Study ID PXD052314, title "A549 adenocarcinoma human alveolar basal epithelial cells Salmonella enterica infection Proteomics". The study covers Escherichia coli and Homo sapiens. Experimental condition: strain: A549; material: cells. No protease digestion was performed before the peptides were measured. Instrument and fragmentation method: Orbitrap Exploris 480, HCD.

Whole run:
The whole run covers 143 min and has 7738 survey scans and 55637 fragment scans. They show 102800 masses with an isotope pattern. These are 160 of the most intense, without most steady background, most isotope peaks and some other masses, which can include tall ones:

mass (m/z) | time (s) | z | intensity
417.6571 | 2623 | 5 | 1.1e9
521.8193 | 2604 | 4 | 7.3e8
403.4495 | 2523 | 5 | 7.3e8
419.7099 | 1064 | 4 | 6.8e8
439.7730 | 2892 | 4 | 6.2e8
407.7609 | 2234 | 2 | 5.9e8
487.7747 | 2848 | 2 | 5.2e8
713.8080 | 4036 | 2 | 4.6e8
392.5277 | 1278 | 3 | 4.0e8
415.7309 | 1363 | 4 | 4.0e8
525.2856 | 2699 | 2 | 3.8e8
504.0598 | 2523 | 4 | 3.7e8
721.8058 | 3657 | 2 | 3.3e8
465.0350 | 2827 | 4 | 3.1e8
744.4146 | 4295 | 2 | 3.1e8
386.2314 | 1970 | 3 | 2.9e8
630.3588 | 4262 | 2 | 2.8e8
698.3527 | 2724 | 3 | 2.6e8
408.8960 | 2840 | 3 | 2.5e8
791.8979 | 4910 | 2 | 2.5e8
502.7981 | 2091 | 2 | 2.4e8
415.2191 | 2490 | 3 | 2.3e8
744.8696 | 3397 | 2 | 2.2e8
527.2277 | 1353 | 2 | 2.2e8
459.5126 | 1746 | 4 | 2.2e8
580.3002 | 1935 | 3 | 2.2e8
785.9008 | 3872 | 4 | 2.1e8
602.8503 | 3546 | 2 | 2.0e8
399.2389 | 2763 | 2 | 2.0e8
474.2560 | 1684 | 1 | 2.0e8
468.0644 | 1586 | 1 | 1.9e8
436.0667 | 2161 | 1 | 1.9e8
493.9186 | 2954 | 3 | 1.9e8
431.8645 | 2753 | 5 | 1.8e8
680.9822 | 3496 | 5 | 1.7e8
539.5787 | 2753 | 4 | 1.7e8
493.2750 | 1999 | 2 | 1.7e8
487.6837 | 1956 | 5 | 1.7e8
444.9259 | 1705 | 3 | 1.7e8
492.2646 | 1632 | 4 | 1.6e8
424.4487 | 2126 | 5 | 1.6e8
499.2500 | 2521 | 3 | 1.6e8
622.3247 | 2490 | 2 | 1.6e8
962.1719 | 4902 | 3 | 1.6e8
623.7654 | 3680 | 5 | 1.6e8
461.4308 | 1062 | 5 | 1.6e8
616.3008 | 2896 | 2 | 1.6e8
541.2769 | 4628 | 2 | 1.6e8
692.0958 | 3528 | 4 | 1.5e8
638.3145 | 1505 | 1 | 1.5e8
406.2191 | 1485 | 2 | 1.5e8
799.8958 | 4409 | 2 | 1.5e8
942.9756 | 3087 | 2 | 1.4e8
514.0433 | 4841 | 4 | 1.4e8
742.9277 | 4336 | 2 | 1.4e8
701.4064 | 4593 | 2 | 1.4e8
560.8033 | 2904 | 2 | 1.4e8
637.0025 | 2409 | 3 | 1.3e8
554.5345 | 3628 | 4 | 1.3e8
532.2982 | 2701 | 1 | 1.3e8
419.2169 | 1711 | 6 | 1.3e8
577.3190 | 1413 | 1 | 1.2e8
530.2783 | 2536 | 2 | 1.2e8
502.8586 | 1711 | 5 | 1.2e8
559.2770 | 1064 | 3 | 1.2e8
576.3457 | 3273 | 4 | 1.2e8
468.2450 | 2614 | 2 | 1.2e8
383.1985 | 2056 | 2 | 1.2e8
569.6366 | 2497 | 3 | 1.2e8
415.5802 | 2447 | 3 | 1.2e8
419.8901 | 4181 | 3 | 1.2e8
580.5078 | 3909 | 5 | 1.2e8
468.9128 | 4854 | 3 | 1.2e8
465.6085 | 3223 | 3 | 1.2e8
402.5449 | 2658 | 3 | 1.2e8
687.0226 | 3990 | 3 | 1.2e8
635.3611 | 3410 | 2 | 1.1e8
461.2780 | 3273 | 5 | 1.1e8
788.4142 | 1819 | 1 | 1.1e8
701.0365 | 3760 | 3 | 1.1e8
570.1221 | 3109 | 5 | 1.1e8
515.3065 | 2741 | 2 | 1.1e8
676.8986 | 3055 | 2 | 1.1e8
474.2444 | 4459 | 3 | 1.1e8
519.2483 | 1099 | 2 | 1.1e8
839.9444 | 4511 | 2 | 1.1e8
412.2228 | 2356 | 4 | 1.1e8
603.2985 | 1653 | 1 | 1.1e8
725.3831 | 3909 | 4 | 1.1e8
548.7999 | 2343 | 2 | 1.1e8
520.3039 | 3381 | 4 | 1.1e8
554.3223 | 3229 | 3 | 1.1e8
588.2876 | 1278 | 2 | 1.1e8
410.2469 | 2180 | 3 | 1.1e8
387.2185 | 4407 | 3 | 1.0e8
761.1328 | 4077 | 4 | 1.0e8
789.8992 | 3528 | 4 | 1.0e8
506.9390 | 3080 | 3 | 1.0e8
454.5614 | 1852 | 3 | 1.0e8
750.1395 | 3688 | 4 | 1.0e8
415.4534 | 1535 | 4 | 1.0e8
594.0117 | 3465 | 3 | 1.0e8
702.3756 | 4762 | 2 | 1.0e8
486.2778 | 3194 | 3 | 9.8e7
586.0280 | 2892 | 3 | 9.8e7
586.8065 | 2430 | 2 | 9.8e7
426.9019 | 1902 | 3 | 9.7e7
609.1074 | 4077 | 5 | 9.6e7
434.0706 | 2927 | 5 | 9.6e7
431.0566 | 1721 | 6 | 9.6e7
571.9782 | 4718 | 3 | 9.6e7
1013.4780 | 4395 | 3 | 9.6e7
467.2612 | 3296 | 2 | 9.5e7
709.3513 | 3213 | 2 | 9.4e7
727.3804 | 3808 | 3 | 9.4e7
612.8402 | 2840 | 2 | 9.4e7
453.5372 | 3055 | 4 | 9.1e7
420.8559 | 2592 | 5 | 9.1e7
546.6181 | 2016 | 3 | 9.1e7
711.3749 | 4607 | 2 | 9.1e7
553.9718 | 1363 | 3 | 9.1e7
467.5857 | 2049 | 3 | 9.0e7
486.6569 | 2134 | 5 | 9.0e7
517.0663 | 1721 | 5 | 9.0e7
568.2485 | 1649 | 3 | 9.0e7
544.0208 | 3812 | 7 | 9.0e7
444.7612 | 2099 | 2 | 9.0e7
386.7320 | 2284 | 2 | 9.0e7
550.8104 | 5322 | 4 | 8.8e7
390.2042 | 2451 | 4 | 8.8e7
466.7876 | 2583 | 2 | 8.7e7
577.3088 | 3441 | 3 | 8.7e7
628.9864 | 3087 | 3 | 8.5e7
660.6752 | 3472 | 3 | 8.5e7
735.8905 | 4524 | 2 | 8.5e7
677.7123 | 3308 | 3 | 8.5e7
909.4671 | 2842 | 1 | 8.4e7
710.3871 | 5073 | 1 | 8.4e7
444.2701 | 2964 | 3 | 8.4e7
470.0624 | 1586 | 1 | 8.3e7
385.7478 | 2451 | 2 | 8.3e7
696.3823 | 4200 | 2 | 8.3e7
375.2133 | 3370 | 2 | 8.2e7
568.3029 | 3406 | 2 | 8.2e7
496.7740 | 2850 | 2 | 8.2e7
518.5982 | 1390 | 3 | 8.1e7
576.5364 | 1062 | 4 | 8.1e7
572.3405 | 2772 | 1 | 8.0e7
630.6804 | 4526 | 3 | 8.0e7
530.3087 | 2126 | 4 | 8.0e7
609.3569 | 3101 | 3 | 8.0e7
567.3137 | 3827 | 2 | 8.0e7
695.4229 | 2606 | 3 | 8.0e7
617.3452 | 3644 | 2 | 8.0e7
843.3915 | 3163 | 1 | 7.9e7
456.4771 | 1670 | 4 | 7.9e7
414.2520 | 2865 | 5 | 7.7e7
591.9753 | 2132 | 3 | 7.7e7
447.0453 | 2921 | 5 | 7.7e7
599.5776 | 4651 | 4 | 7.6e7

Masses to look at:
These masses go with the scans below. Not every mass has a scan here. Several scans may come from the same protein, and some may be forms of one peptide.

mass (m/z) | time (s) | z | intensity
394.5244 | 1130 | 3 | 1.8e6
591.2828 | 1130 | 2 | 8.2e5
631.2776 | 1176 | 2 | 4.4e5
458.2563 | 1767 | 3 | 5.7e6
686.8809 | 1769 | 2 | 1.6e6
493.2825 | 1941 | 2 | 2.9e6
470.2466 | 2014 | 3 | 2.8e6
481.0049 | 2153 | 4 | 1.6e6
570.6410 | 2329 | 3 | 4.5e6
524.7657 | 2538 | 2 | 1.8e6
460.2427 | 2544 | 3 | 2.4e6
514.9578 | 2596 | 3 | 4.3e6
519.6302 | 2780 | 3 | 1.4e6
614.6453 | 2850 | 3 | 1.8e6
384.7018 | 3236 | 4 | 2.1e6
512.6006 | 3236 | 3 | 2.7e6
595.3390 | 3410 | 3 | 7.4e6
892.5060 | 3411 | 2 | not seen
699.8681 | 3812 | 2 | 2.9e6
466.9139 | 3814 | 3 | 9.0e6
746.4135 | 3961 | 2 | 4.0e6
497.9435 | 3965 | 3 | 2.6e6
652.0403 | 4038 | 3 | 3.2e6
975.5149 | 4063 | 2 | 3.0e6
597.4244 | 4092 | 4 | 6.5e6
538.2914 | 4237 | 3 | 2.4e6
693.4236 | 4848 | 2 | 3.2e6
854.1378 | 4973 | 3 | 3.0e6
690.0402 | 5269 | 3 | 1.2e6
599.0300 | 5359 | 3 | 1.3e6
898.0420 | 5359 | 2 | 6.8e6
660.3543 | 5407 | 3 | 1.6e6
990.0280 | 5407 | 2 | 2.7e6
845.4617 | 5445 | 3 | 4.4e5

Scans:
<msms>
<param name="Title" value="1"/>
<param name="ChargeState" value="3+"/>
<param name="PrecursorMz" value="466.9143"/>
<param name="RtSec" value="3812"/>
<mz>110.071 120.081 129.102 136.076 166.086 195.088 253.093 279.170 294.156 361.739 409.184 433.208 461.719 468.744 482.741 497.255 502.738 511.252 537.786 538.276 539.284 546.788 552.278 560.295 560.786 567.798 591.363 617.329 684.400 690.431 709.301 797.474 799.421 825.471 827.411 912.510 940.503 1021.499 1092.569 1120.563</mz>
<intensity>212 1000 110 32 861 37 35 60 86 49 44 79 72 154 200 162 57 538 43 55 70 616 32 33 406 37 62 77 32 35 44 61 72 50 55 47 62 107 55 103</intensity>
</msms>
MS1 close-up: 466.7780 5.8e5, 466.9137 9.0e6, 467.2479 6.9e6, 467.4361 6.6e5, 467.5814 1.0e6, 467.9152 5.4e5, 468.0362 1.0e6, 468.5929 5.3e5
Peptide: VGHDNWVRGVLF
Probability: 99%
Could also be: none found
Protein: Platelet-activating factor acetylhydrolase IB subunit beta (PAFAH1B1, P43034)
Peak identities: 166.086 y1, 279.170 y2, 591.363 y5, 690.431 y6, 294.156 b3, 409.184 b4, 709.301 b6, 482.741 b8 2+, 1021.499 b9, 511.252 b9 2+, 1120.563 b10, 560.786 b10 2+, 617.329 b11 2+, 502.738 b9-NH3 2+, 552.278 b10-NH3 2+, 129.102 a2, 1092.569 a10, 195.088 int(GH), 253.093 int(HD), 110.071 Imm-H, 120.081 Imm-F

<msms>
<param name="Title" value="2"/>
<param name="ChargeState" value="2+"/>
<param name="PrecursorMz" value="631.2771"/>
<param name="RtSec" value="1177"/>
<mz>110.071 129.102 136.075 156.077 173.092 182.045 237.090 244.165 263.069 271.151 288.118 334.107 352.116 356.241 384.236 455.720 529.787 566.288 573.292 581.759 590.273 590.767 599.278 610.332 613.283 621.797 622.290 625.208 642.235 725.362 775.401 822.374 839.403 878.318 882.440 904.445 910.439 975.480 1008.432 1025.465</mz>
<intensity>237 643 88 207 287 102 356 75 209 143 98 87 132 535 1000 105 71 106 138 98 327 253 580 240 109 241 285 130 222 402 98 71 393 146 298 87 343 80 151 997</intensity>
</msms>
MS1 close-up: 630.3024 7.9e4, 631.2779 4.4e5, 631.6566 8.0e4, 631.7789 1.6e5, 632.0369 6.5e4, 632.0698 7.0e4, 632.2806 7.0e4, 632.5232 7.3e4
Peptide: RNIPEDNADM[Oxidation]A
Probability: 99%
Could also be: none found
Protein: Bifunctional purine biosynthesis protein ATIC (ATIC, P31939)
Peak identities: 237.090 y2, 352.116 y3, 878.318 y8, 271.151 b2, 384.236 b3, 610.332 b5, 725.362 b6, 839.403 b7, 910.439 b8, 455.720 b8 2+, 1025.465 b9, 173.092 y2-CH4SO, 288.118 y3-CH4SO, 334.107 y3-H2O, 822.374 b7-NH3, 1008.432 b9-NH3, 356.241 a3, 882.440 a8, 599.278 parent-CH4SO 2+, 263.069 int(DM[Oxidation]), 642.235 int(PEDNAD)

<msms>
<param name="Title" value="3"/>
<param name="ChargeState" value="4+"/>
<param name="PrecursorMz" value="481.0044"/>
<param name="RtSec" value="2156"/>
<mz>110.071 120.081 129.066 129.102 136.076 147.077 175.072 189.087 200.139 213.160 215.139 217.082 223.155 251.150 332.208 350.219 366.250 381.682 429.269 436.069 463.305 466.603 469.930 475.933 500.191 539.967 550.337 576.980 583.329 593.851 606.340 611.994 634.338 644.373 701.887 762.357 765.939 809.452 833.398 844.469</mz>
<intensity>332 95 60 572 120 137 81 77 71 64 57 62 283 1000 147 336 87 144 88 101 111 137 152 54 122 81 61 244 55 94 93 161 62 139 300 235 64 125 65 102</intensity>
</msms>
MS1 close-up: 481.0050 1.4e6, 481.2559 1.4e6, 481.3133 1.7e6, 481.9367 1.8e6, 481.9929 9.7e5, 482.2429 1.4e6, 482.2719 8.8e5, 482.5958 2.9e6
Peptide: SSESKDTSLETRRQLAL
Probability: 99%
Could also be: none found
Protein: Bifunctional purine biosynthesis protein ATIC (ATIC, P31939)
Peak identities: 429.269 y7 2+, 550.337 y9 2+, 593.851 y10 2+, 644.373 y11 2+, 701.887 y12 2+, 765.939 y13 2+, 809.452 y14 2+, 539.967 y14 3+, 611.994 y16 3+, 175.072 b2, 147.077 a2

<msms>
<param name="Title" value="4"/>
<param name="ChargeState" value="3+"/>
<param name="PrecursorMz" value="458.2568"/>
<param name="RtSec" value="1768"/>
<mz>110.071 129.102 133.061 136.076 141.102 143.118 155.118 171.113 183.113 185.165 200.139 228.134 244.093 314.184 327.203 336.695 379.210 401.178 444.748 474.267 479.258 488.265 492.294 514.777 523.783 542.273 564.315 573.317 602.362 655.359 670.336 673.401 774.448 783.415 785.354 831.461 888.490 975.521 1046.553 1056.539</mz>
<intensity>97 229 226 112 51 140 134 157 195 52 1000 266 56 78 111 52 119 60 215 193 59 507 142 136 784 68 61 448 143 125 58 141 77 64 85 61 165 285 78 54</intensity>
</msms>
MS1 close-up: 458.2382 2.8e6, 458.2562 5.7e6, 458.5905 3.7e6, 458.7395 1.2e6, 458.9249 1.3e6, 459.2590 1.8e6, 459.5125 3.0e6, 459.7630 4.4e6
Peptide: NLVASGGTAKALRD
Probability: 99%
Could also be: none found
Protein: Bifunctional purine biosynthesis protein ATIC (ATIC, P31939)
Peak identities: 474.267 y4, 602.362 y5, 673.401 y6, 774.448 y7, 831.461 y8, 888.490 y9, 444.748 y9 2+, 975.521 y10, 488.265 y10 2+, 1046.553 y11, 523.783 y11 2+, 573.317 y12 2+, 228.134 b2, 327.203 b3, 379.210 y7-NH3 2+, 479.258 y10-H2O 2+, 514.777 y11-H2O 2+, 564.315 y12-H2O 2+, 200.139 a2, 143.118 int(VA-CO), 171.113 int(VA)

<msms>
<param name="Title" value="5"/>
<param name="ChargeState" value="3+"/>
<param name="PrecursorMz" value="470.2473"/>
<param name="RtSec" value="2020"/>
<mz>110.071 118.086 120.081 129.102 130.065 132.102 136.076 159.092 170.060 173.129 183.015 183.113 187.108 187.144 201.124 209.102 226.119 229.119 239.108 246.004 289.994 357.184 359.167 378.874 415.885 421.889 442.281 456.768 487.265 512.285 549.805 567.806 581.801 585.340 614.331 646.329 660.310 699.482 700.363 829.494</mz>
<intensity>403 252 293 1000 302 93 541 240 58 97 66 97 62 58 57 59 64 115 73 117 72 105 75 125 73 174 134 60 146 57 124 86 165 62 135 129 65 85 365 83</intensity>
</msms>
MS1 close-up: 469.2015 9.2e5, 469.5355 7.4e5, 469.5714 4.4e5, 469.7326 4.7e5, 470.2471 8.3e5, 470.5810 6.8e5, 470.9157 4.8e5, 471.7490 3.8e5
Peptide: SRDKTIKM[Oxidation]WEV
Probability: 98%
Could also be: none found
Protein: Platelet-activating factor acetylhydrolase IB subunit beta (PAFAH1B1, P43034)
Peak identities: 118.086 y1, 359.167 b3, 487.265 b4, 829.494 b7, 581.801 b9 2+, 646.329 b10 2+, 229.119 y2-H2O, 159.092 Imm-W

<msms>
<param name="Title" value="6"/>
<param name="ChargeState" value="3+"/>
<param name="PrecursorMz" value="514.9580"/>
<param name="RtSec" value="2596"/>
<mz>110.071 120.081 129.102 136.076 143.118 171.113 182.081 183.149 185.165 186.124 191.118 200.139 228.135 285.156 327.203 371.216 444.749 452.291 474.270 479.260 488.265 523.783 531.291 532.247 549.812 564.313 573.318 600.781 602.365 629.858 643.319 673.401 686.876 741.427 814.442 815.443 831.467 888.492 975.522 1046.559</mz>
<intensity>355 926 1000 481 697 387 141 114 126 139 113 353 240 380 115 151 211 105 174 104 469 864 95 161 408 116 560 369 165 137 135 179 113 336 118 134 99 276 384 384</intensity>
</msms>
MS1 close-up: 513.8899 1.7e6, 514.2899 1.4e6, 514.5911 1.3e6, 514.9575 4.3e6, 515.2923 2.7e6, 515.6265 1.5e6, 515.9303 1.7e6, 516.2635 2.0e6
Against scan 4, the neutral mass is about 170.10 Da heavier. The peaks in common include that scan's y8, y9, y9 2+, y10, y10 2+, y11, y11 2+ and y12 2+.
Peptide: GLNLVASGGTAKALRD
Probability: 99%
Could also be: none found
Protein: Bifunctional purine biosynthesis protein ATIC (ATIC, P31939)
Peak identities: 474.270 y4, 602.365 y5, 673.401 y6, 831.467 y8, 888.492 y9, 444.749 y9 2+, 975.522 y10, 488.265 y10 2+, 1046.559 y11, 523.783 y11 2+, 573.318 y12 2+, 629.858 y13 2+, 686.876 y14 2+, 171.113 b2, 285.156 b3, 814.442 y8-NH3, 479.260 y10-H2O 2+, 564.313 y12-H2O 2+, 143.118 a2, 200.139 int(AK), 228.135 int(LN), 327.203 int(NLV)

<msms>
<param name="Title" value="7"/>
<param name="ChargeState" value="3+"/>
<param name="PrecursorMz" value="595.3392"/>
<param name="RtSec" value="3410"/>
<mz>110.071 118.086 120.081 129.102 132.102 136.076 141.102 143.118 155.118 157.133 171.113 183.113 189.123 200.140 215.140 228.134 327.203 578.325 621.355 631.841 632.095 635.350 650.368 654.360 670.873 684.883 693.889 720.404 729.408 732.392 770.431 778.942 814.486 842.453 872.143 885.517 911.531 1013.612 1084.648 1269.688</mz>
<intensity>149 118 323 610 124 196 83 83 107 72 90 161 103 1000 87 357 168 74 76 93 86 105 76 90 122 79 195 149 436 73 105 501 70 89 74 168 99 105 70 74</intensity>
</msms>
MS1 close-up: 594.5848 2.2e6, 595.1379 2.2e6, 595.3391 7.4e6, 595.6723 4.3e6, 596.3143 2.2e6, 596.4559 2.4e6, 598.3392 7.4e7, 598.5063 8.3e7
Relative to scan 4, the neutral mass is about 411.25 Da heavier. Recurring here: that scan's b2 and b3. Shifted by that mass, divided by the ion's charge: that scan's y4 to 885.517 (y9 here), y5 to 1013.612 (y10 here), y6 to 1084.648 (y11 here), y9 2+ to 650.368 (y14 2+ here), y10 2+ to 693.889 (y15 2+ here).
Peptide: NLVASGGTAKALRDAGLAV
Probability: 99%
Could also be: none found
Protein: Bifunctional purine biosynthesis protein ATIC (ATIC, P31939)
Peak identities: 118.086 y1, 189.123 y2, 814.486 y8, 885.517 y9, 1013.612 y10, 1084.648 y11, 650.368 y14 2+, 693.889 y15 2+, 729.408 y16 2+, 778.942 y17 2+, 228.134 b2, 327.203 b3, 171.113 y2-H2O, 684.883 y15-H2O 2+, 720.404 y16-H2O 2+, 770.431 y17-NH3 2+, 200.140 a2

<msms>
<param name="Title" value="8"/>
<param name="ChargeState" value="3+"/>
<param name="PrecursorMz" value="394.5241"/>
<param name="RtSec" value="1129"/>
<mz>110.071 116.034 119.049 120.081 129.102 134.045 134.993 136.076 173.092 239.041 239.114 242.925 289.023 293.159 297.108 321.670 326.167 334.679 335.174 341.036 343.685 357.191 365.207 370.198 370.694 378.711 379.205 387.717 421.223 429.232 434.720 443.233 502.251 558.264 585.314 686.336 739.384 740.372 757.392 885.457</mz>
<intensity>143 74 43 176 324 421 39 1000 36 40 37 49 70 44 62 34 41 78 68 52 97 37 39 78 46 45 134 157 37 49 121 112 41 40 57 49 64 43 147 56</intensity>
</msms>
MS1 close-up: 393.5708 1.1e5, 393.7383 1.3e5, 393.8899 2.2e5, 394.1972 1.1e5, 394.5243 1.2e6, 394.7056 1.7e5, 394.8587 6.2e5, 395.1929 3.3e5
Peptide: KAFTHTAQYD
Probability: 99%
Could also be: none found
Protein: Bifunctional purine biosynthesis protein ATIC (ATIC, P31939)
Peak identities: 134.045 y1, 297.108 y2, 585.314 b5, 293.159 b5 2+, 343.685 b6 2+, 757.392 b7, 379.205 b7 2+, 885.457 b8, 443.233 b8 2+, 116.034 y1-H2O, 334.679 b6-H2O 2+, 335.174 b6-NH3 2+, 739.384 b7-H2O, 740.372 b7-NH3, 370.198 b7-H2O 2+, 370.694 b7-NH3 2+, 434.720 b8-NH3 2+, 173.092 int(TA), 239.114 int(TH), 110.071 Imm-H, 120.081 Imm-F, 136.076 Imm-Y

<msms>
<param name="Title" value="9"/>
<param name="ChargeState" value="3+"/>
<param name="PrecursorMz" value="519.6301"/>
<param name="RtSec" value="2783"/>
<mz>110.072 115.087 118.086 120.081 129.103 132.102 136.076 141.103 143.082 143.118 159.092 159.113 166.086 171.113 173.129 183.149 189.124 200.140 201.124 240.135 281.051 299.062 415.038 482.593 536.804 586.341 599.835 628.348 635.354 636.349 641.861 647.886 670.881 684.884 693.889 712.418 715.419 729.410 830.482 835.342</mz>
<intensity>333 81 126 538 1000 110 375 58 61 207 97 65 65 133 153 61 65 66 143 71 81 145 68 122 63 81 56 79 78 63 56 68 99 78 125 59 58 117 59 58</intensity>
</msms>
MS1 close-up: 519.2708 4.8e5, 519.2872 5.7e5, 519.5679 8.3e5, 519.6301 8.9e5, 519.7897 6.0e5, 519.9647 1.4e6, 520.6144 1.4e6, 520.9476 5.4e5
Compared with scan 7, the neutral mass is about 227.13 Da lighter. Recurring here: that scan's y1, y2, y15 2+ and y16 2+.
Peptide: VASGGTAKALRDAGLAV
Probability: 90%
Could also be: none found
Protein: Bifunctional purine biosynthesis protein ATIC (ATIC, P31939)
Peak identities: 118.086 y1, 189.124 y2, 693.889 y15 2+, 729.410 y16 2+, 171.113 b2, 599.835 b13 2+, 628.348 b14 2+, 684.884 b15 2+, 641.861 y14-NH3 2+, 240.135 b3-H2O, 143.118 a2

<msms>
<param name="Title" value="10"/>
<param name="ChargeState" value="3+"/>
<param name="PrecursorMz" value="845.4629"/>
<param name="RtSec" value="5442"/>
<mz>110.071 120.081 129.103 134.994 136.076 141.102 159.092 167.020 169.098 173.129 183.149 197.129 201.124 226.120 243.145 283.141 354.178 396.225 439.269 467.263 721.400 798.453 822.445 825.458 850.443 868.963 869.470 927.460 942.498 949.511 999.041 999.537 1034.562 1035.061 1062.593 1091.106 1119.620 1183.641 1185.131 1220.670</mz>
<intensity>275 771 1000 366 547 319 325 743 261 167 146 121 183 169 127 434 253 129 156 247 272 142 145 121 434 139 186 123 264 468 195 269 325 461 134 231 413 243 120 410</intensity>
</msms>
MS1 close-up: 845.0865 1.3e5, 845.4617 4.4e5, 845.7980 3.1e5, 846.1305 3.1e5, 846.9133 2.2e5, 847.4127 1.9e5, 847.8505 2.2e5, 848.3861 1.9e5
Peptide: APGQLALFSVSDKTGLVEFARNLT
Probability: 99%
Could also be: none found
Protein: Bifunctional purine biosynthesis protein ATIC (ATIC, P31939)
Peak identities: 721.400 y6, 850.443 y7, 949.511 y8, 1062.593 y9, 1119.620 y10, 1220.670 y11, 868.963 y16 2+, 942.498 y17 2+, 999.041 y18 2+, 1034.562 y19 2+, 1091.106 y20 2+, 1183.641 y22 2+, 169.098 b2, 226.120 b3, 354.178 b4, 467.263 b5, 798.453 b8, 243.145 y4-H2O 2+, 141.102 a2, 439.269 a5, 283.141 int(PGQ), 396.225 int(PGQL), 120.081 Imm-F, 869.470 y16 2+ M+1, 999.537 y18 2+ M+1, 1035.061 y19 2+ M+1

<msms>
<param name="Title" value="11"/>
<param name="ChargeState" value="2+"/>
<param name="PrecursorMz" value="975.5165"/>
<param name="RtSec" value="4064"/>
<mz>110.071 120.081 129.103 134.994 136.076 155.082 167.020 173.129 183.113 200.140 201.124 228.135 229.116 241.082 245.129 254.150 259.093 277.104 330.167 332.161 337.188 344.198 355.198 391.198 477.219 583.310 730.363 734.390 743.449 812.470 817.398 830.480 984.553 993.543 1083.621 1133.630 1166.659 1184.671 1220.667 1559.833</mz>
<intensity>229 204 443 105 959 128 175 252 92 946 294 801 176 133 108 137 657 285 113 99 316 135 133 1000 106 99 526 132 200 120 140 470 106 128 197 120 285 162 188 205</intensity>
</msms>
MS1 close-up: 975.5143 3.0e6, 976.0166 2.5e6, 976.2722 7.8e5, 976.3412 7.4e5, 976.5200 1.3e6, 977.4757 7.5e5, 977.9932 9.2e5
Peptide: NLYPFVKTVASPGVTVEE
Probability: 90%
Could also be: none found
Protein: Bifunctional purine biosynthesis protein ATIC (ATIC, P31939)
Peak identities: 277.104 y2, 477.219 y4, 730.363 y7, 817.398 y8, 1559.833 y15, 228.135 b2, 391.198 b3, 734.390 b6, 1133.630 b10, 1220.667 b11, 259.093 y2-H2O, 200.140 a2, 155.082 int(PG), 173.129 int(TV-CO), 183.113 int(TV-H2O), 201.124 int(TV), 229.116 int(VE), 245.129 int(PF), 254.150 int(PGV), 330.167 int(TVE), 344.198 int(PFV), 355.198 int(VASP), 583.310 int(PGVTVE), 120.081 Imm-F, 136.076 Imm-Y

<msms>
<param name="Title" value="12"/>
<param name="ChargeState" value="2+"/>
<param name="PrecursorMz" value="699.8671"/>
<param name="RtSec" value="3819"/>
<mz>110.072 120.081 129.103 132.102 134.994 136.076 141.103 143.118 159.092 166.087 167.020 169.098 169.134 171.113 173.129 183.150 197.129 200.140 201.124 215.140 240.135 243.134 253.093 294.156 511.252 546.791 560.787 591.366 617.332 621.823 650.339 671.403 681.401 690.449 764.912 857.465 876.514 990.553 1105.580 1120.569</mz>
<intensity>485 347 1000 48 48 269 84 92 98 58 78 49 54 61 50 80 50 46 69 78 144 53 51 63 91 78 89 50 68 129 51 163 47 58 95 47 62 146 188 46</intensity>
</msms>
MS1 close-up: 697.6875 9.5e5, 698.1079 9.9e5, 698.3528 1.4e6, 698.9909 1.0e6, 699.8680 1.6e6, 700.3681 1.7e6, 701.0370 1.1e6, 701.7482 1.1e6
The same neutral mass as scan 1, in a different charge state and at about the same time. Recurring here: scan 1's b3, b9 2+, b10, b10 2+, b11 2+, y1 and y5.
Peptide: VGHDNWVRGVLF
Probability: 99%
Could also be: none found
Protein: Platelet-activating factor acetylhydrolase IB subunit beta (PAFAH1B1, P43034)
Peak identities: 166.087 y1, 591.366 y5, 876.514 y7, 990.553 y8, 1105.580 y9, 621.823 y10 2+, 650.339 y11 2+, 294.156 b3, 511.252 b9 2+, 1120.569 b10, 560.787 b10 2+, 617.332 b11 2+, 129.103 a2, 253.093 int(HD), 110.072 Imm-H, 120.081 Imm-F, 159.092 Imm-W

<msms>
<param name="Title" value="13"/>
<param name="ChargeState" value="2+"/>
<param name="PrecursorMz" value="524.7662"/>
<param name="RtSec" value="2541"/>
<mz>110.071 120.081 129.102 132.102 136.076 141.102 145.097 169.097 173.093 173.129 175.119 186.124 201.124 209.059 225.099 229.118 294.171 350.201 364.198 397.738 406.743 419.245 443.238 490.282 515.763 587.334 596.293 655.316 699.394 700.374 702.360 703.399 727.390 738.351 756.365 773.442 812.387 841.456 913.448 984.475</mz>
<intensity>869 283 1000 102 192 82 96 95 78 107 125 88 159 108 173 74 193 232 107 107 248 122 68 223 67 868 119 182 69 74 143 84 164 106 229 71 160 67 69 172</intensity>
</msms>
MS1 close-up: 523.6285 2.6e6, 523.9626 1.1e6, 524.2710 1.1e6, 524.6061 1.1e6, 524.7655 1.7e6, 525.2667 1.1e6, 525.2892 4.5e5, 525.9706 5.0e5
Peptide: HSGGKFILSC
Probability: 55%
Could also be: none found
Protein: Platelet-activating factor acetylhydrolase IB subunit beta (PAFAH1B1, P43034), if the peptide is right
Peak identities: 209.059 y2, 225.099 b2, 727.390 b7, 364.198 b7 2+, 596.293 b6-H2O, 699.394 a7, 515.763 parent-H2O 2+, 110.071 Imm-H, 120.081 Imm-F

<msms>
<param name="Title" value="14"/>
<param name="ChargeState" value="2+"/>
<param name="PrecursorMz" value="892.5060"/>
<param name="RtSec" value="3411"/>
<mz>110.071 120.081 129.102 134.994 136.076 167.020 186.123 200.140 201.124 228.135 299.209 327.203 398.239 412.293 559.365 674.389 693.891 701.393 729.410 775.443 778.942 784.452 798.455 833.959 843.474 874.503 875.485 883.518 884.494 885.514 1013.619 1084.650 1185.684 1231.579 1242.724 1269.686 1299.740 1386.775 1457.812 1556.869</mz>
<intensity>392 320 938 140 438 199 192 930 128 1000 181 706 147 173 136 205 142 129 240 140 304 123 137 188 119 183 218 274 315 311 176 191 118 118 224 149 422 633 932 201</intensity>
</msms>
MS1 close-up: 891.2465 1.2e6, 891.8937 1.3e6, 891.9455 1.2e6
Same neutral mass as scan 7, at another charge and at about the same time. Shared peaks include scan 7's b2, b3, y9, y10, y11, y15 2+, y16 2+ and y17 2+.
Peptide: NLVASGGTAKALRDAGLAV
Probability: 99%
Could also be: none found
Protein: Bifunctional purine biosynthesis protein ATIC (ATIC, P31939)
Peak identities: 701.393 y7, 885.514 y9, 1013.619 y10, 1084.650 y11, 1185.684 y12, 1242.724 y13, 1299.740 y14, 1386.775 y15, 693.891 y15 2+, 1457.812 y16, 729.410 y16 2+, 1556.869 y17, 778.942 y17 2+, 228.135 b2, 327.203 b3, 398.239 b4, 798.455 b17 2+, 833.959 b18 2+, 200.140 a2, 299.209 a3

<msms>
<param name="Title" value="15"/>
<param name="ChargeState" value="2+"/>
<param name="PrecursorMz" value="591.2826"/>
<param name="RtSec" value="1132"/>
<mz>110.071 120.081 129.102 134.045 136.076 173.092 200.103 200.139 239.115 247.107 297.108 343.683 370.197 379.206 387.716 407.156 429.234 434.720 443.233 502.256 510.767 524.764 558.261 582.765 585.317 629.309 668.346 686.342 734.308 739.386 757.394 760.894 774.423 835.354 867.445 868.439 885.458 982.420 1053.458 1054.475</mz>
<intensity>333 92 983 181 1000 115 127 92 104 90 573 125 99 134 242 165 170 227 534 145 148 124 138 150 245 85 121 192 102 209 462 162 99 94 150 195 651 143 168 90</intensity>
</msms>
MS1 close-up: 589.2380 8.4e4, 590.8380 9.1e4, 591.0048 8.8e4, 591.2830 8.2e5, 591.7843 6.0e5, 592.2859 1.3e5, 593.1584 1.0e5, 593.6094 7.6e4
The same neutral mass as scan 8, at another charge and at about the same time. Shared peaks include scan 8's b5, b6 2+, b7, b7 2+, b8, b8 2+, y1 and y2.
Peptide: KAFTHTAQYD
Probability: 99%
Could also be: none found
Protein: Bifunctional purine biosynthesis protein ATIC (ATIC, P31939)
Peak identities: 134.045 y1, 297.108 y2, 734.308 y6, 835.354 y7, 982.420 y8, 1053.458 y9, 200.139 b2, 585.317 b5, 343.683 b6 2+, 757.394 b7, 379.206 b7 2+, 885.458 b8, 443.233 b8 2+, 524.764 b9 2+, 407.156 y3-H2O, 668.346 b6-H2O, 739.386 b7-H2O, 370.197 b7-H2O 2+, 867.445 b8-H2O, 868.439 b8-NH3, 434.720 b8-NH3 2+, 582.765 parent-NH3 2+, 173.092 int(TA), 200.103 int(AQ), 239.115 int(TH), 110.071 Imm-H, 120.081 Imm-F, 136.076 Imm-Y

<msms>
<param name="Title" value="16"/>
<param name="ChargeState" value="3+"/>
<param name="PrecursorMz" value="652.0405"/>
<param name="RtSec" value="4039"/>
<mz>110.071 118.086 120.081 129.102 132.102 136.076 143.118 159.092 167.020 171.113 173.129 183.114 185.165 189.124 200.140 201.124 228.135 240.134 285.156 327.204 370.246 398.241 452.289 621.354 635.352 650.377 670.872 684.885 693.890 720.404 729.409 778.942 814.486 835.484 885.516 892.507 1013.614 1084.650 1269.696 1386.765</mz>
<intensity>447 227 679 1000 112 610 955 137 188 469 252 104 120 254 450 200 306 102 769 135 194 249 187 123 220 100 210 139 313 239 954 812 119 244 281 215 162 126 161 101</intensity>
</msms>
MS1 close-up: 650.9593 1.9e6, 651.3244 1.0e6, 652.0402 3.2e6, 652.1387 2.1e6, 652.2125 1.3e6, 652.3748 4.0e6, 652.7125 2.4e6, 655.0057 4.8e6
Compared with scan 14, the neutral mass is about 170.10 Da heavier. Shared peaks include that scan's y9, y10, y11, y15, y15 2+, y16 2+ and y17 2+. Shifted by that mass: scan 14's b2 to 398.241 (b4 here).
Peptide: GLNLVASGGTAKALRDAGLAV
Probability: 99%
Could also be: none found
Protein: Bifunctional purine biosynthesis protein ATIC (ATIC, P31939)
Peak identities: 118.086 y1, 189.124 y2, 814.486 y8, 885.516 y9, 1013.614 y10, 1084.650 y11, 650.377 y14 2+, 1386.765 y15, 693.890 y15 2+, 729.409 y16 2+, 778.942 y17 2+, 835.484 y18 2+, 892.507 y19 2+, 171.113 b2, 285.156 b3, 398.241 b4, 684.885 y15-H2O 2+, 720.404 y16-H2O 2+, 143.118 a2, 370.246 a4, 200.140 int(AK), 228.135 int(LN), 327.204 int(NLV)

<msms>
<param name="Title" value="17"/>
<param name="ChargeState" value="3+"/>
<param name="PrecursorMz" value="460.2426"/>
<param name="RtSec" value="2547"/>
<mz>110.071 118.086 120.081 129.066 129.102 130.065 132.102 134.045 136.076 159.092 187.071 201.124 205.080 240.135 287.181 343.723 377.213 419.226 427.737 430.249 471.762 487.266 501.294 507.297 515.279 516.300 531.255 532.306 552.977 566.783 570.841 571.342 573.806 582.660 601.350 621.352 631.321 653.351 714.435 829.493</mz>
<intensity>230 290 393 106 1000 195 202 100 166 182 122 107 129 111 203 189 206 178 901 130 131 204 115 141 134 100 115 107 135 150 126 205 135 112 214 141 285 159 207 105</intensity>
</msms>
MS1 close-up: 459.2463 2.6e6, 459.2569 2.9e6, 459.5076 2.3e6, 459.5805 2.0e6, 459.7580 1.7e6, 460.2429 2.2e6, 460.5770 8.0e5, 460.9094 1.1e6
Peptide: SRDKTIKMWDV
Probability: 90%
Could also be: none found
Protein: Platelet-activating factor acetylhydrolase IB subunit beta (PAFAH1B1, P43034)
Peak identities: 118.086 y1, 487.266 b4, 829.493 b7, 573.806 b9 2+, 631.321 b10 2+, 471.762 b8-H2O 2+, 159.092 Imm-W

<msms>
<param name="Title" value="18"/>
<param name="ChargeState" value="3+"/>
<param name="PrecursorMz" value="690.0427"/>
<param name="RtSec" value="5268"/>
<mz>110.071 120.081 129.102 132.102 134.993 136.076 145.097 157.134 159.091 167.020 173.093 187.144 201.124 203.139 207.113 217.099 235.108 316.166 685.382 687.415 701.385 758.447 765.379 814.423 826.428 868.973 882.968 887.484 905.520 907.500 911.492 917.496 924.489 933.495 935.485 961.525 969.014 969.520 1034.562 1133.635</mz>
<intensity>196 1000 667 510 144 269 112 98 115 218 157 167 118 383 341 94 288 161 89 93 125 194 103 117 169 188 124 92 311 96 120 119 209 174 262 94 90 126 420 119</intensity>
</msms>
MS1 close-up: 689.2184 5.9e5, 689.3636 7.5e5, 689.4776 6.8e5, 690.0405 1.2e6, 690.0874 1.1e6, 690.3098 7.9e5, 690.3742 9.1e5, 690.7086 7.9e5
Peptide: FSVSDKTGLVEFARNLTAL
Probability: 99%
Could also be: none found
Protein: Bifunctional purine biosynthesis protein ATIC (ATIC, P31939)
Peak identities: 132.102 y1, 203.139 y2, 687.415 y6, 758.447 y7, 905.520 y8, 1133.635 y10, 235.108 b2, 765.379 b7, 935.485 b9, 1034.562 b10, 826.428 b15 2+, 882.968 b16 2+, 933.495 b17 2+, 969.014 b18 2+, 217.099 b2-H2O, 316.166 b3-H2O, 924.489 b17-H2O 2+, 207.113 a2, 145.097 int(TA-CO), 173.093 int(TA), 120.081 Imm-F, 969.520 b18 2+ M+1

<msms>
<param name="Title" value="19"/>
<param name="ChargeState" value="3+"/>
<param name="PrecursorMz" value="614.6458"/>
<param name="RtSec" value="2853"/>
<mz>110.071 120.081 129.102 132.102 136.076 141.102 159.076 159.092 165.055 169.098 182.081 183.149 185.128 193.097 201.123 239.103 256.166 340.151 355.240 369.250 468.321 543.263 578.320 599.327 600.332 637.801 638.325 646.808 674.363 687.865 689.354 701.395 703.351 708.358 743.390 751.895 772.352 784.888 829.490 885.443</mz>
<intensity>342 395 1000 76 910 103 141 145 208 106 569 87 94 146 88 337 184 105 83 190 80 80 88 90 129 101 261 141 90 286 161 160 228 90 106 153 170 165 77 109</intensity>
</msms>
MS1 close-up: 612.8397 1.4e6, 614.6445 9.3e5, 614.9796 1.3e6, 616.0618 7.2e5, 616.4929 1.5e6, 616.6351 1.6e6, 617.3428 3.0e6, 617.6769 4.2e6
Peptide: SRDKTIKMWEVQTGY
Probability: 99%
Could also be: none found
Protein: Platelet-activating factor acetylhydrolase IB subunit beta (PAFAH1B1, P43034)
Peak identities: 182.081 y1, 239.103 y2, 340.151 y3, 701.395 b6, 829.490 b7, 638.325 b10 2+, 687.865 b11 2+, 751.895 b12 2+, 136.076 Imm-Y, 159.092 Imm-W

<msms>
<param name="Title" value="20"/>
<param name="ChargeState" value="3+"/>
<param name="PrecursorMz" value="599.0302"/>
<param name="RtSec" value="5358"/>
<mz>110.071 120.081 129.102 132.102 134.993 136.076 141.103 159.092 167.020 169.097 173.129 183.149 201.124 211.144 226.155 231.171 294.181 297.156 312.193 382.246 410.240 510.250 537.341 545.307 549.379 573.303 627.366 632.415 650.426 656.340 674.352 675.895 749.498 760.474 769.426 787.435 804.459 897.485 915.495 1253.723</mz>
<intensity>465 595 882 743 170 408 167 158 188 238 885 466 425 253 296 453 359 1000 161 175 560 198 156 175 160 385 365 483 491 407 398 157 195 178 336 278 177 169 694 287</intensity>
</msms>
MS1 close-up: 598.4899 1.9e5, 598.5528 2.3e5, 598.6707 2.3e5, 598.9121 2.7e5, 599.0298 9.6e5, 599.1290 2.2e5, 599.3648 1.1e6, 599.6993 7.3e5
Peptide: PAQLYTLQPKLPITVL
Probability: 99%
Could also be: none found
Protein: Bifunctional purine biosynthesis protein ATIC (ATIC, P31939)
Peak identities: 132.102 y1, 231.171 y2, 169.097 b2, 297.156 b3, 410.240 b4, 573.303 b5, 674.352 b6, 787.435 b7, 915.495 b8, 1253.723 b11, 627.366 b11 2+, 675.895 b12 2+, 656.340 b6-H2O, 769.426 b7-H2O, 897.485 b8-H2O, 141.103 a2, 382.246 a4, 545.307 a5, 173.129 int(TV-CO), 183.149 int(LP-CO), 201.124 int(TV), 211.144 int(LP), 226.155 int(PK), 294.181 int(PIT-H2O), 312.193 int(PIT), 549.379 int(PKLPI), 650.426 int(PKLPIT), 136.076 Imm-Y

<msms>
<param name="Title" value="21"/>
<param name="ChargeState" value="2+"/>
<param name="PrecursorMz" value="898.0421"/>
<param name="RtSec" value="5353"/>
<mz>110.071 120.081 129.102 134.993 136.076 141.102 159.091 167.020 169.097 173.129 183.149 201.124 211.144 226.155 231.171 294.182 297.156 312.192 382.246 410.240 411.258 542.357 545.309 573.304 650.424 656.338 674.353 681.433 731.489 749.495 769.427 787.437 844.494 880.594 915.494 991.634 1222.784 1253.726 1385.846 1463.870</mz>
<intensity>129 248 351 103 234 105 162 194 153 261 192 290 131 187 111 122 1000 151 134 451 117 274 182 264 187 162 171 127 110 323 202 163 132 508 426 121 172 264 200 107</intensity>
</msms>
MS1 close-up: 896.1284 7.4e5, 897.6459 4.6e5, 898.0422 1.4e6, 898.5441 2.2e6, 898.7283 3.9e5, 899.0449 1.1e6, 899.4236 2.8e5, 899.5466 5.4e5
The same neutral mass as scan 20, in a different charge state and at about the same time. The peaks in common include scan 20's b3, b4, b5, b6, b7, b8, b11 and y2.
Peptide: PAQLYTLQPKLPITVL
Probability: 99%
Could also be: none found
Protein: Bifunctional purine biosynthesis protein ATIC (ATIC, P31939)
Peak identities: 231.171 y2, 542.357 y5, 880.594 y8, 1222.784 y11, 1385.846 y12, 169.097 b2, 297.156 b3, 410.240 b4, 573.304 b5, 674.353 b6, 787.437 b7, 915.494 b8, 1253.726 b11, 1463.870 b13, 991.634 y9-NH3, 656.338 b6-H2O, 769.427 b7-H2O, 141.102 a2, 382.246 a4, 545.309 a5, 173.129 int(TV-CO), 183.149 int(LP-CO), 201.124 int(TV), 211.144 int(LP), 226.155 int(PK), 294.182 int(PIT-H2O), 312.192 int(PIT), 650.424 int(PKLPIT), 136.076 Imm-Y

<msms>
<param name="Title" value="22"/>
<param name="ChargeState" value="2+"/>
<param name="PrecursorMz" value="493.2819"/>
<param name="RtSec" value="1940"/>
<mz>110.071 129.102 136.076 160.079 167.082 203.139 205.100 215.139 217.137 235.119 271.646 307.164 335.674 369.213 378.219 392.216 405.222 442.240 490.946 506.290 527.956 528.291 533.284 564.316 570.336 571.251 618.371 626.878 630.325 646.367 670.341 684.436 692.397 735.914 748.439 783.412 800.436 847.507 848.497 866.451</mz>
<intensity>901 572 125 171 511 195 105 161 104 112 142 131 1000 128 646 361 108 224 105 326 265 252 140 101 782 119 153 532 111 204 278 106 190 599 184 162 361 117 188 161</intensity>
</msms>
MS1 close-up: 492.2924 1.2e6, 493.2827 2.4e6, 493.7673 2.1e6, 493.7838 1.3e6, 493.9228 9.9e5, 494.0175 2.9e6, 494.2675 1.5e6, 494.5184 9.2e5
Peptide: HPAVHAGILA
Probability: 99%
Could also be: none found
Protein: Bifunctional purine biosynthesis protein ATIC (ATIC, P31939)
Peak identities: 203.139 y2, 848.497 y9, 235.119 b2, 405.222 b4, 271.646 b5 2+, 307.164 b6 2+, 670.341 b7, 335.674 b7 2+, 392.216 b8 2+, 533.284 int(PAVHAG), 110.071 Imm-H

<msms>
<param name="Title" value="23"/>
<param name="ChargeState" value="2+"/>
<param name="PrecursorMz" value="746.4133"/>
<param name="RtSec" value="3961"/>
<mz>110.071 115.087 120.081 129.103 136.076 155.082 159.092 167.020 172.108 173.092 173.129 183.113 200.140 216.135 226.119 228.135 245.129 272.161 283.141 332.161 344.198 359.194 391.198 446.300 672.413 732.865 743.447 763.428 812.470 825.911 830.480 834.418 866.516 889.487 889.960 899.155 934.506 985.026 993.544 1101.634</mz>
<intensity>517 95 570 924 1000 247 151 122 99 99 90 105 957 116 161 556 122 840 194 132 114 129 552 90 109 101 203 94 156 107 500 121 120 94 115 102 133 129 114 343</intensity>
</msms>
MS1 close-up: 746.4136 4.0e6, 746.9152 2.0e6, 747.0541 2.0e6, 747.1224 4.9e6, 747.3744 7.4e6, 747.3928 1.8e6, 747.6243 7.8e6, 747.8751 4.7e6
Relative to scan 11, this peptide measures about 458.21 Da lighter. Recurring here: that scan's b2 and b3. Shifted by that mass: that scan's y7 to 272.161 (y3 here), y8 to 359.194 (y4 here), y15 to 1101.634 (y11 here).
Peptide: NLYPFVKTVASPGV
Probability: 90%
Could also be: none found
Protein: Bifunctional purine biosynthesis protein ATIC (ATIC, P31939)
Peak identities: 272.161 y3, 359.194 y4, 1101.634 y11, 228.135 b2, 391.198 b3, 200.140 a2, 155.082 int(PG), 245.129 int(PF), 344.198 int(PFV), 672.413 int(PFVKTV), 120.081 Imm-F, 136.076 Imm-Y

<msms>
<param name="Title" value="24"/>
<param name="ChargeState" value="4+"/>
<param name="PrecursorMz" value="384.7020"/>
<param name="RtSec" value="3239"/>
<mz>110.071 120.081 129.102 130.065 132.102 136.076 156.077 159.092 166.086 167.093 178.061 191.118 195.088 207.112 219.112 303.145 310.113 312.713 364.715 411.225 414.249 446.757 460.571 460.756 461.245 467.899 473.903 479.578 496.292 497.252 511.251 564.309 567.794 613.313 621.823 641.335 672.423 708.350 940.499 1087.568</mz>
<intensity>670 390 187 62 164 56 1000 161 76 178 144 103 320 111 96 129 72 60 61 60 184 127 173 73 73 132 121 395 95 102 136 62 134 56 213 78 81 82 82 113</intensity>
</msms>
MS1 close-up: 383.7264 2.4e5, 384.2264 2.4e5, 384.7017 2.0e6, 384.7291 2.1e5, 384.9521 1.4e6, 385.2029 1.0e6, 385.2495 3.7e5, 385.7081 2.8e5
Peptide: VGHDNWVRGVLFH
Probability: 99%
Could also be: none found
Protein: Platelet-activating factor acetylhydrolase IB subunit beta (PAFAH1B1, P43034)
Peak identities: 156.077 y1, 303.145 y2, 364.715 y6 2+, 414.249 y7 2+, 564.309 y9 2+, 621.823 y10 2+, 460.571 y11 3+, 479.578 y12 3+, 511.251 b9 2+, 613.313 y10-NH3 2+, 129.102 a2, 167.093 int(GH-CO), 195.088 int(GH), 310.113 int(GHD), 110.071 Imm-H, 120.081 Imm-F, 159.092 Imm-W

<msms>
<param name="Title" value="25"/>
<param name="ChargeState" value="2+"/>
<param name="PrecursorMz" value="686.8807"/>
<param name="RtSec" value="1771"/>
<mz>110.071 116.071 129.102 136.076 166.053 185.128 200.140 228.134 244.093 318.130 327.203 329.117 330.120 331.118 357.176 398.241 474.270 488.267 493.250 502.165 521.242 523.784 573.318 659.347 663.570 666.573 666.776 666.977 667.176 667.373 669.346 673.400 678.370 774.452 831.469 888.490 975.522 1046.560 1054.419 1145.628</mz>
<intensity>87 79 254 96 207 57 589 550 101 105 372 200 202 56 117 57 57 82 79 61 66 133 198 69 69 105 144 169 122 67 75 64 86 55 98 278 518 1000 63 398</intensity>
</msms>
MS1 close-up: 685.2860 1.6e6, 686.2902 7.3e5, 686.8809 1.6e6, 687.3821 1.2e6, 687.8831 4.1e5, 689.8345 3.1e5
The same neutral mass as scan 4, in a different charge state and at about the same time. The peaks in common include scan 4's y7, y8, y9, y10, y10 2+, y11, y11 2+ and y12 2+.
Peptide: NLVASGGTAKALRD
Probability: 99%
Could also be: none found
Protein: Bifunctional purine biosynthesis protein ATIC (ATIC, P31939)
Peak identities: 474.270 y4, 673.400 y6, 774.452 y7, 831.469 y8, 888.490 y9, 975.522 y10, 488.267 y10 2+, 1046.560 y11, 523.784 y11 2+, 1145.628 y12, 573.318 y12 2+, 228.134 b2, 327.203 b3, 398.241 b4, 200.140 a2, 678.370 parent-NH3 2+, 185.128 int(AL)

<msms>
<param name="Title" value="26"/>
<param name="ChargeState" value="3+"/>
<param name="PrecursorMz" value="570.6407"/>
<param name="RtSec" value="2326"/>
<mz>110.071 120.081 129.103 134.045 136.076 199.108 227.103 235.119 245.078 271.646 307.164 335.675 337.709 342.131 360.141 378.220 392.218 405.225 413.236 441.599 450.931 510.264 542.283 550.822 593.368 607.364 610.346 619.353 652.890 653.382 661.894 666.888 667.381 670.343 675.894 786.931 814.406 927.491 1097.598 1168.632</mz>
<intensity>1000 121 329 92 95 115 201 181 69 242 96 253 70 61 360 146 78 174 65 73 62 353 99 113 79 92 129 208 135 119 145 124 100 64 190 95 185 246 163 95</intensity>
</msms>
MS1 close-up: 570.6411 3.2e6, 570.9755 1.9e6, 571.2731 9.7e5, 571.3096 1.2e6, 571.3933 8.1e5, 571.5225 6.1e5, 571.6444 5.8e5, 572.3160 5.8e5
Against scan 22, this peptide measures about 724.35 Da heavier. The peaks in common include scan 22's b2, b4, b5 2+, b6 2+, b7, b7 2+ and b8 2+. Moved by the same mass: that scan's y2 to 927.491 (y8 here).
Peptide: HPAVHAGILARNIPED
Probability: 99%
Could also be: none found
Protein: Bifunctional purine biosynthesis protein ATIC (ATIC, P31939)
Peak identities: 134.045 y1, 360.141 y3, 814.406 y7, 927.491 y8, 1097.598 y10, 1168.632 y11, 786.931 y15 2+, 235.119 b2, 405.225 b4, 542.283 b5, 271.646 b5 2+, 307.164 b6 2+, 670.343 b7, 335.675 b7 2+, 392.218 b8 2+, 619.353 b12 2+, 675.894 b13 2+, 245.078 y2-H2O, 342.131 y3-H2O, 610.346 b12-H2O 2+, 666.888 b13-H2O 2+, 667.381 b13-NH3 2+, 199.108 int(PE-CO), 227.103 int(PE), 110.071 Imm-H

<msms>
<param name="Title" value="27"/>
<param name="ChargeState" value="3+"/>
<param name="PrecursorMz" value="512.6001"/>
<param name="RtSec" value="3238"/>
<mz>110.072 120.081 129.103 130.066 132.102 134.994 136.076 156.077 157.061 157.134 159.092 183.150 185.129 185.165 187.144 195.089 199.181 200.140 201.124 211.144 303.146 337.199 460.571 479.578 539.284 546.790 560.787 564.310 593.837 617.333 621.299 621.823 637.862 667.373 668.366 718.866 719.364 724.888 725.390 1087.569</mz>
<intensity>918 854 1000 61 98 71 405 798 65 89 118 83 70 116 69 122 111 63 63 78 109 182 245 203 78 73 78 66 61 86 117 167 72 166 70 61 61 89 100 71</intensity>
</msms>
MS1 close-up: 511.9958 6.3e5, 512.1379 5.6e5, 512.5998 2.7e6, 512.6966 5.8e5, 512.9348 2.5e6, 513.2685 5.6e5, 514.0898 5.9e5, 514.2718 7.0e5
Same neutral mass as scan 24, in a different charge state and at about the same time. The peaks in common include that scan's y1, y2, y9 2+, y10 2+, y11 3+ and y12 3+.
Peptide: VGHDNWVRGVLFH
Probability: 99%
Could also be: none found
Protein: Platelet-activating factor acetylhydrolase IB subunit beta (PAFAH1B1, P43034)
Peak identities: 156.077 y1, 303.146 y2, 564.310 y9 2+, 621.823 y10 2+, 460.571 y11 3+, 718.866 y12 2+, 479.578 y12 3+, 560.787 b10 2+, 617.333 b11 2+, 129.103 a2, 195.089 int(GH), 110.072 Imm-H, 120.081 Imm-F, 159.092 Imm-W, 719.364 y12 2+ M+1

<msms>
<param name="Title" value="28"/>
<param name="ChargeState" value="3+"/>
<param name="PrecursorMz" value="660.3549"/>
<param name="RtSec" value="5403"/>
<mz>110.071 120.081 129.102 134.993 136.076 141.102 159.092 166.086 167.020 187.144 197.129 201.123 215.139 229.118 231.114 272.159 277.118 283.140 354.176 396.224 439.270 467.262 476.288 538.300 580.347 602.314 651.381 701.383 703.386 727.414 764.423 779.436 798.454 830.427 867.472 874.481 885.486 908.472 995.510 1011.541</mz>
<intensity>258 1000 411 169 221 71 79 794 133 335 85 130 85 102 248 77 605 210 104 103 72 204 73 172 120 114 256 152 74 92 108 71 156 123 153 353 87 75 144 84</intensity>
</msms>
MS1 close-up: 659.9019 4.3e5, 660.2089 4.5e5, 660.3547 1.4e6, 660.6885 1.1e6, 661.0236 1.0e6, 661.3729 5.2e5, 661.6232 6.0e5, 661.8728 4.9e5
Against scan 10, the neutral mass is about 555.32 Da lighter. Shared peaks include scan 10's b4, b5 and b8.
Peptide: APGQLALFSVSDKTGLVEF
Probability: 99%
Could also be: none found
Protein: Bifunctional purine biosynthesis protein ATIC (ATIC, P31939)
Peak identities: 166.086 y1, 908.472 y8, 995.510 y9, 354.176 b4, 467.262 b5, 538.300 b6, 651.381 b7, 798.454 b8, 885.486 b9, 277.118 y2-H2O, 867.472 b9-H2O, 141.102 a2, 439.270 a5, 201.123 int(VE-CO), 229.118 int(VE), 272.159 int(TGL), 283.140 int(PGQ), 396.224 int(PGQL), 580.347 int(PGQLAL), 120.081 Imm-F

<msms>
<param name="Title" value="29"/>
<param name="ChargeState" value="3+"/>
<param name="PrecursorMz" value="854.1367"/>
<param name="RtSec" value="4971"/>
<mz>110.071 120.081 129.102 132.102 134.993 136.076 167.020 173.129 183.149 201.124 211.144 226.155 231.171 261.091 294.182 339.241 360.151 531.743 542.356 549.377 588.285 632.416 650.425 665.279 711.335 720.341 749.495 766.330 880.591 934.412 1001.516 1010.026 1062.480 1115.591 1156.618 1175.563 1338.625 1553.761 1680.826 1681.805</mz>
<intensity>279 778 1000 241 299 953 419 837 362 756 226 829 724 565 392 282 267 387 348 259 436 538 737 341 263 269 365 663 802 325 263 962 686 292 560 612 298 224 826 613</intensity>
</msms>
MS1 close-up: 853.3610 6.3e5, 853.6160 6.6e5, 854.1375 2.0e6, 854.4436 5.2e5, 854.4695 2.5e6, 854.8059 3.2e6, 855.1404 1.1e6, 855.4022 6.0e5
Relative to scan 21, this peptide measures about 765.32 Da heavier. The peaks in common include scan 21's y2, y5 and y8. Shifted by that mass: that scan's b2 to 934.412 (b9 here), b3 to 1062.480 (b10 here), b4 to 1175.563 (b11 here), b5 to 1338.625 (b12 here), b8 to 1680.826 (b15 here).
Peptide: GMNPHQTPAQLYTLQPKLPITVL
Probability: 99%
Could also be: none found
Protein: Bifunctional purine biosynthesis protein ATIC (ATIC, P31939)
Peak identities: 132.102 y1, 231.171 y2, 542.356 y5, 880.591 y8, 665.279 b6, 766.330 b7, 934.412 b9, 1062.480 b10, 531.743 b10 2+, 1175.563 b11, 588.285 b11 2+, 1338.625 b12, 720.341 b13 2+, 1680.826 b15, 1010.026 b18 2+, 711.335 b13-H2O 2+, 1001.516 b18-NH3 2+, 1156.618 b21-H2O 2+, 173.129 int(TV-CO), 183.149 int(LP-CO), 201.124 int(TV), 211.144 int(LP), 226.155 int(PK), 339.241 int(PKL), 549.377 int(PKLPI), 650.425 int(PKLPIT), 110.071 Imm-H, 136.076 Imm-Y

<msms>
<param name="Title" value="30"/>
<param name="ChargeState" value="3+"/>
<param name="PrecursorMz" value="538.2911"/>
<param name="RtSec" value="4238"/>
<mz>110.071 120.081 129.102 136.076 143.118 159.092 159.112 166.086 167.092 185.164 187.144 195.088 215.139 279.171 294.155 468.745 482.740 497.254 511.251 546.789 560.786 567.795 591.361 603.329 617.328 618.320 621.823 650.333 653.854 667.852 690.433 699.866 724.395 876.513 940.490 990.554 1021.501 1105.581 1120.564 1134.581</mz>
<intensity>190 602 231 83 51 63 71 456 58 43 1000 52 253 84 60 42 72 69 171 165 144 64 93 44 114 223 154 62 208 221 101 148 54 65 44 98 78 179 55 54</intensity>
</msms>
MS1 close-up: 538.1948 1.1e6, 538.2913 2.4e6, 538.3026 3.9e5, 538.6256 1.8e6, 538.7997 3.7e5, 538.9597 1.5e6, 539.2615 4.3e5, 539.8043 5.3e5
Relative to scan 1, the neutral mass is about 214.13 Da heavier. Shared peaks include scan 1's y1, y2, y5 and y6. Shifted by that mass, divided by the ion's charge: scan 1's b9 2+ to 618.320 (b11 2+ here), b10 2+ to 667.852 (b12 2+ here), b11 2+ to 724.395 (b13 2+ here).
Peptide: TLVGHDNWVRGVLF
Probability: 99%
Could also be: none found
Protein: Platelet-activating factor acetylhydrolase IB subunit beta (PAFAH1B1, P43034)
Peak identities: 166.086 y1, 279.171 y2, 591.361 y5, 690.433 y6, 876.513 y7, 990.554 y8, 1105.581 y9, 621.823 y10 2+, 650.333 y11 2+, 699.866 y12 2+, 215.139 b2, 618.320 b11 2+, 667.852 b12 2+, 724.395 b13 2+, 187.144 a2, 167.092 int(GH-CO), 195.088 int(GH), 294.155 int(VGH), 110.071 Imm-H, 120.081 Imm-F, 159.092 Imm-W

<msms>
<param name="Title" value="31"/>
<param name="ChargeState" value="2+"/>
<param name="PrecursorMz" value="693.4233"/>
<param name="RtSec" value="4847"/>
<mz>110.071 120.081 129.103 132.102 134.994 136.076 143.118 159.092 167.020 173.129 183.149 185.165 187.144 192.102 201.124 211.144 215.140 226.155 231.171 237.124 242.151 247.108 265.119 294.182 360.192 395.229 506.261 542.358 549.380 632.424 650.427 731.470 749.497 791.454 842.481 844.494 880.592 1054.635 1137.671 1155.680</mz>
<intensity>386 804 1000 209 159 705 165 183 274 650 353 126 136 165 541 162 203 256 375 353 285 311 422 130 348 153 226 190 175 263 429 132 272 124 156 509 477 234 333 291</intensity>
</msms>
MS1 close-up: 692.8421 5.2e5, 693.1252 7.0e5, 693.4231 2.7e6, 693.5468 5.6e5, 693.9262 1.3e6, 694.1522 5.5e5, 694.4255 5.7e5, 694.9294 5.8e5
Compared with scan 20, the neutral mass is about 409.24 Da lighter. The peaks in common include scan 20's y1 and y2. Shifted by that mass: that scan's b6 to 265.119 (b2 here), b8 to 506.261 (b4 here), b11 to 844.494 (b7 here).
Peptide: YTLQPKLPITVL
Probability: 98%
Could also be: none found
Protein: Bifunctional purine biosynthesis protein ATIC (ATIC, P31939)
Peak identities: 132.102 y1, 231.171 y2, 542.358 y5, 880.592 y8, 265.119 b2, 506.261 b4, 844.494 b7, 1054.635 b9, 1155.680 b10, 247.108 b2-H2O, 360.192 b3-H2O, 1137.671 b10-H2O, 237.124 a2, 549.380 int(PKLPI), 650.427 int(PKLPIT), 136.076 Imm-Y

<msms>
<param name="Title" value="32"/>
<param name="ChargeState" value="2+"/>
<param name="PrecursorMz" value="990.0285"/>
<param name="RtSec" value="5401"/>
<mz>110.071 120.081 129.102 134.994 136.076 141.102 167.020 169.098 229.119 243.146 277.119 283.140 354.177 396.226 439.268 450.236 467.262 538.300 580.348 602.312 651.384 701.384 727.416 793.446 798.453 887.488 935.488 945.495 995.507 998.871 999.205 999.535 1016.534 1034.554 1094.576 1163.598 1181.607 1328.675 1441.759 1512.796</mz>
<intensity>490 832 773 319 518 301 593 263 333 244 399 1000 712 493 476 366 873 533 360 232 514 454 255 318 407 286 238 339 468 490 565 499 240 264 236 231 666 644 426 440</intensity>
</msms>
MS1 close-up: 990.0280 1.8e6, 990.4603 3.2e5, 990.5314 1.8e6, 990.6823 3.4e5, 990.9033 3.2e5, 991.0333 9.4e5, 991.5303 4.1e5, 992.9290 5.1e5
The same neutral mass as scan 28, at another charge and at about the same time. The peaks in common include that scan's b4, b5, b6, b7, b8 and y9.
Peptide: APGQLALFSVSDKTGLVEF
Probability: 99%
Could also be: none found
Protein: Bifunctional purine biosynthesis protein ATIC (ATIC, P31939)
Peak identities: 793.446 y7, 995.507 y9, 1094.576 y10, 1181.607 y11, 1328.675 y12, 1441.759 y13, 1512.796 y14, 169.098 b2, 354.177 b4, 467.262 b5, 538.300 b6, 651.384 b7, 798.453 b8, 277.119 y2-H2O, 1163.598 y11-H2O, 450.236 b5-NH3, 141.102 a2, 439.268 a5, 229.119 int(VE), 283.140 int(PGQ), 396.226 int(PGQL), 580.348 int(PGQLAL), 120.081 Imm-F

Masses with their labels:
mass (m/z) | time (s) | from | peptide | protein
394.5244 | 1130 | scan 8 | KAFTHTAQYD | ATIC
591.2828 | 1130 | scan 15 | KAFTHTAQYD | ATIC
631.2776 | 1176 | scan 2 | RNIPEDNADM[Oxidation]A | ATIC
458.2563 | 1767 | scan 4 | NLVASGGTAKALRD | ATIC
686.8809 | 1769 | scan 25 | NLVASGGTAKALRD | ATIC
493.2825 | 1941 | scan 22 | HPAVHAGILA | ATIC
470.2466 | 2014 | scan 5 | SRDKTIKM[Oxidation]WEV | PAFAH1B1
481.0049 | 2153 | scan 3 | SSESKDTSLETRRQLAL | ATIC
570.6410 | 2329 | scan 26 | HPAVHAGILARNIPED | ATIC
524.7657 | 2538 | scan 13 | HSGGKFILSC (uncertain) | PAFAH1B1, if the peptide is right
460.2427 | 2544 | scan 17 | SRDKTIKMWDV | PAFAH1B1
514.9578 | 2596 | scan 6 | GLNLVASGGTAKALRD | ATIC
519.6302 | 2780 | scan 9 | VASGGTAKALRDAGLAV | ATIC
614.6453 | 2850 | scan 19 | SRDKTIKMWEVQTGY | PAFAH1B1
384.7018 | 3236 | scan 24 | VGHDNWVRGVLFH | PAFAH1B1
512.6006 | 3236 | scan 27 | VGHDNWVRGVLFH | PAFAH1B1
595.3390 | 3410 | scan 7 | NLVASGGTAKALRDAGLAV | ATIC
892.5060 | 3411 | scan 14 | NLVASGGTAKALRDAGLAV | ATIC
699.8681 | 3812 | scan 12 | VGHDNWVRGVLF | PAFAH1B1
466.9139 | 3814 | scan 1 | VGHDNWVRGVLF | PAFAH1B1
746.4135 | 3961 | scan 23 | NLYPFVKTVASPGV | ATIC
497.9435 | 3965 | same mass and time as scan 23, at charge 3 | NLYPFVKTVASPGV | ATIC
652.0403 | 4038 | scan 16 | GLNLVASGGTAKALRDAGLAV | ATIC
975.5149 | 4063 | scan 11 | NLYPFVKTVASPGVTVEE | ATIC
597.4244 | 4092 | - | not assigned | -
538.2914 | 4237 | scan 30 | TLVGHDNWVRGVLF | PAFAH1B1
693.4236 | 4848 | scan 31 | YTLQPKLPITVL | ATIC
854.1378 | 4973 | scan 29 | GMNPHQTPAQLYTLQPKLPITVL | ATIC
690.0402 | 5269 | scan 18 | FSVSDKTGLVEFARNLTAL | ATIC
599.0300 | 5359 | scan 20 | PAQLYTLQPKLPITVL | ATIC
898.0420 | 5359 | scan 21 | PAQLYTLQPKLPITVL | ATIC
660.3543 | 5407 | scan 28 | APGQLALFSVSDKTGLVEF | ATIC
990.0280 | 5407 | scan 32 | APGQLALFSVSDKTGLVEF | ATIC
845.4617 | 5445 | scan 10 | APGQLALFSVSDKTGLVEFARNLT | ATIC

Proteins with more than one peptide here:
- Scans 1, 5, 12, 17, 19, 24, 27 and 30: 6 peptides of Platelet-activating factor acetylhydrolase IB subunit beta (PAFAH1B1, P43034). These scans cover residues 211-225, 315-325 and 333-347 of its 410 residues. Scan 13 may belong here too.
- Scans 2, 3, 4, 6, 7, 8, 9, 10, 11, 14, 15, 16, 18, 20, 21, 22, 23, 25, 26, 28, 29, 31 and 32: 18 peptides of Bifunctional purine biosynthesis protein ATIC (ATIC, P31939). These scans cover residues 2-48, 69-89, 102-119, 160-186 and 209-231 of its 592 residues.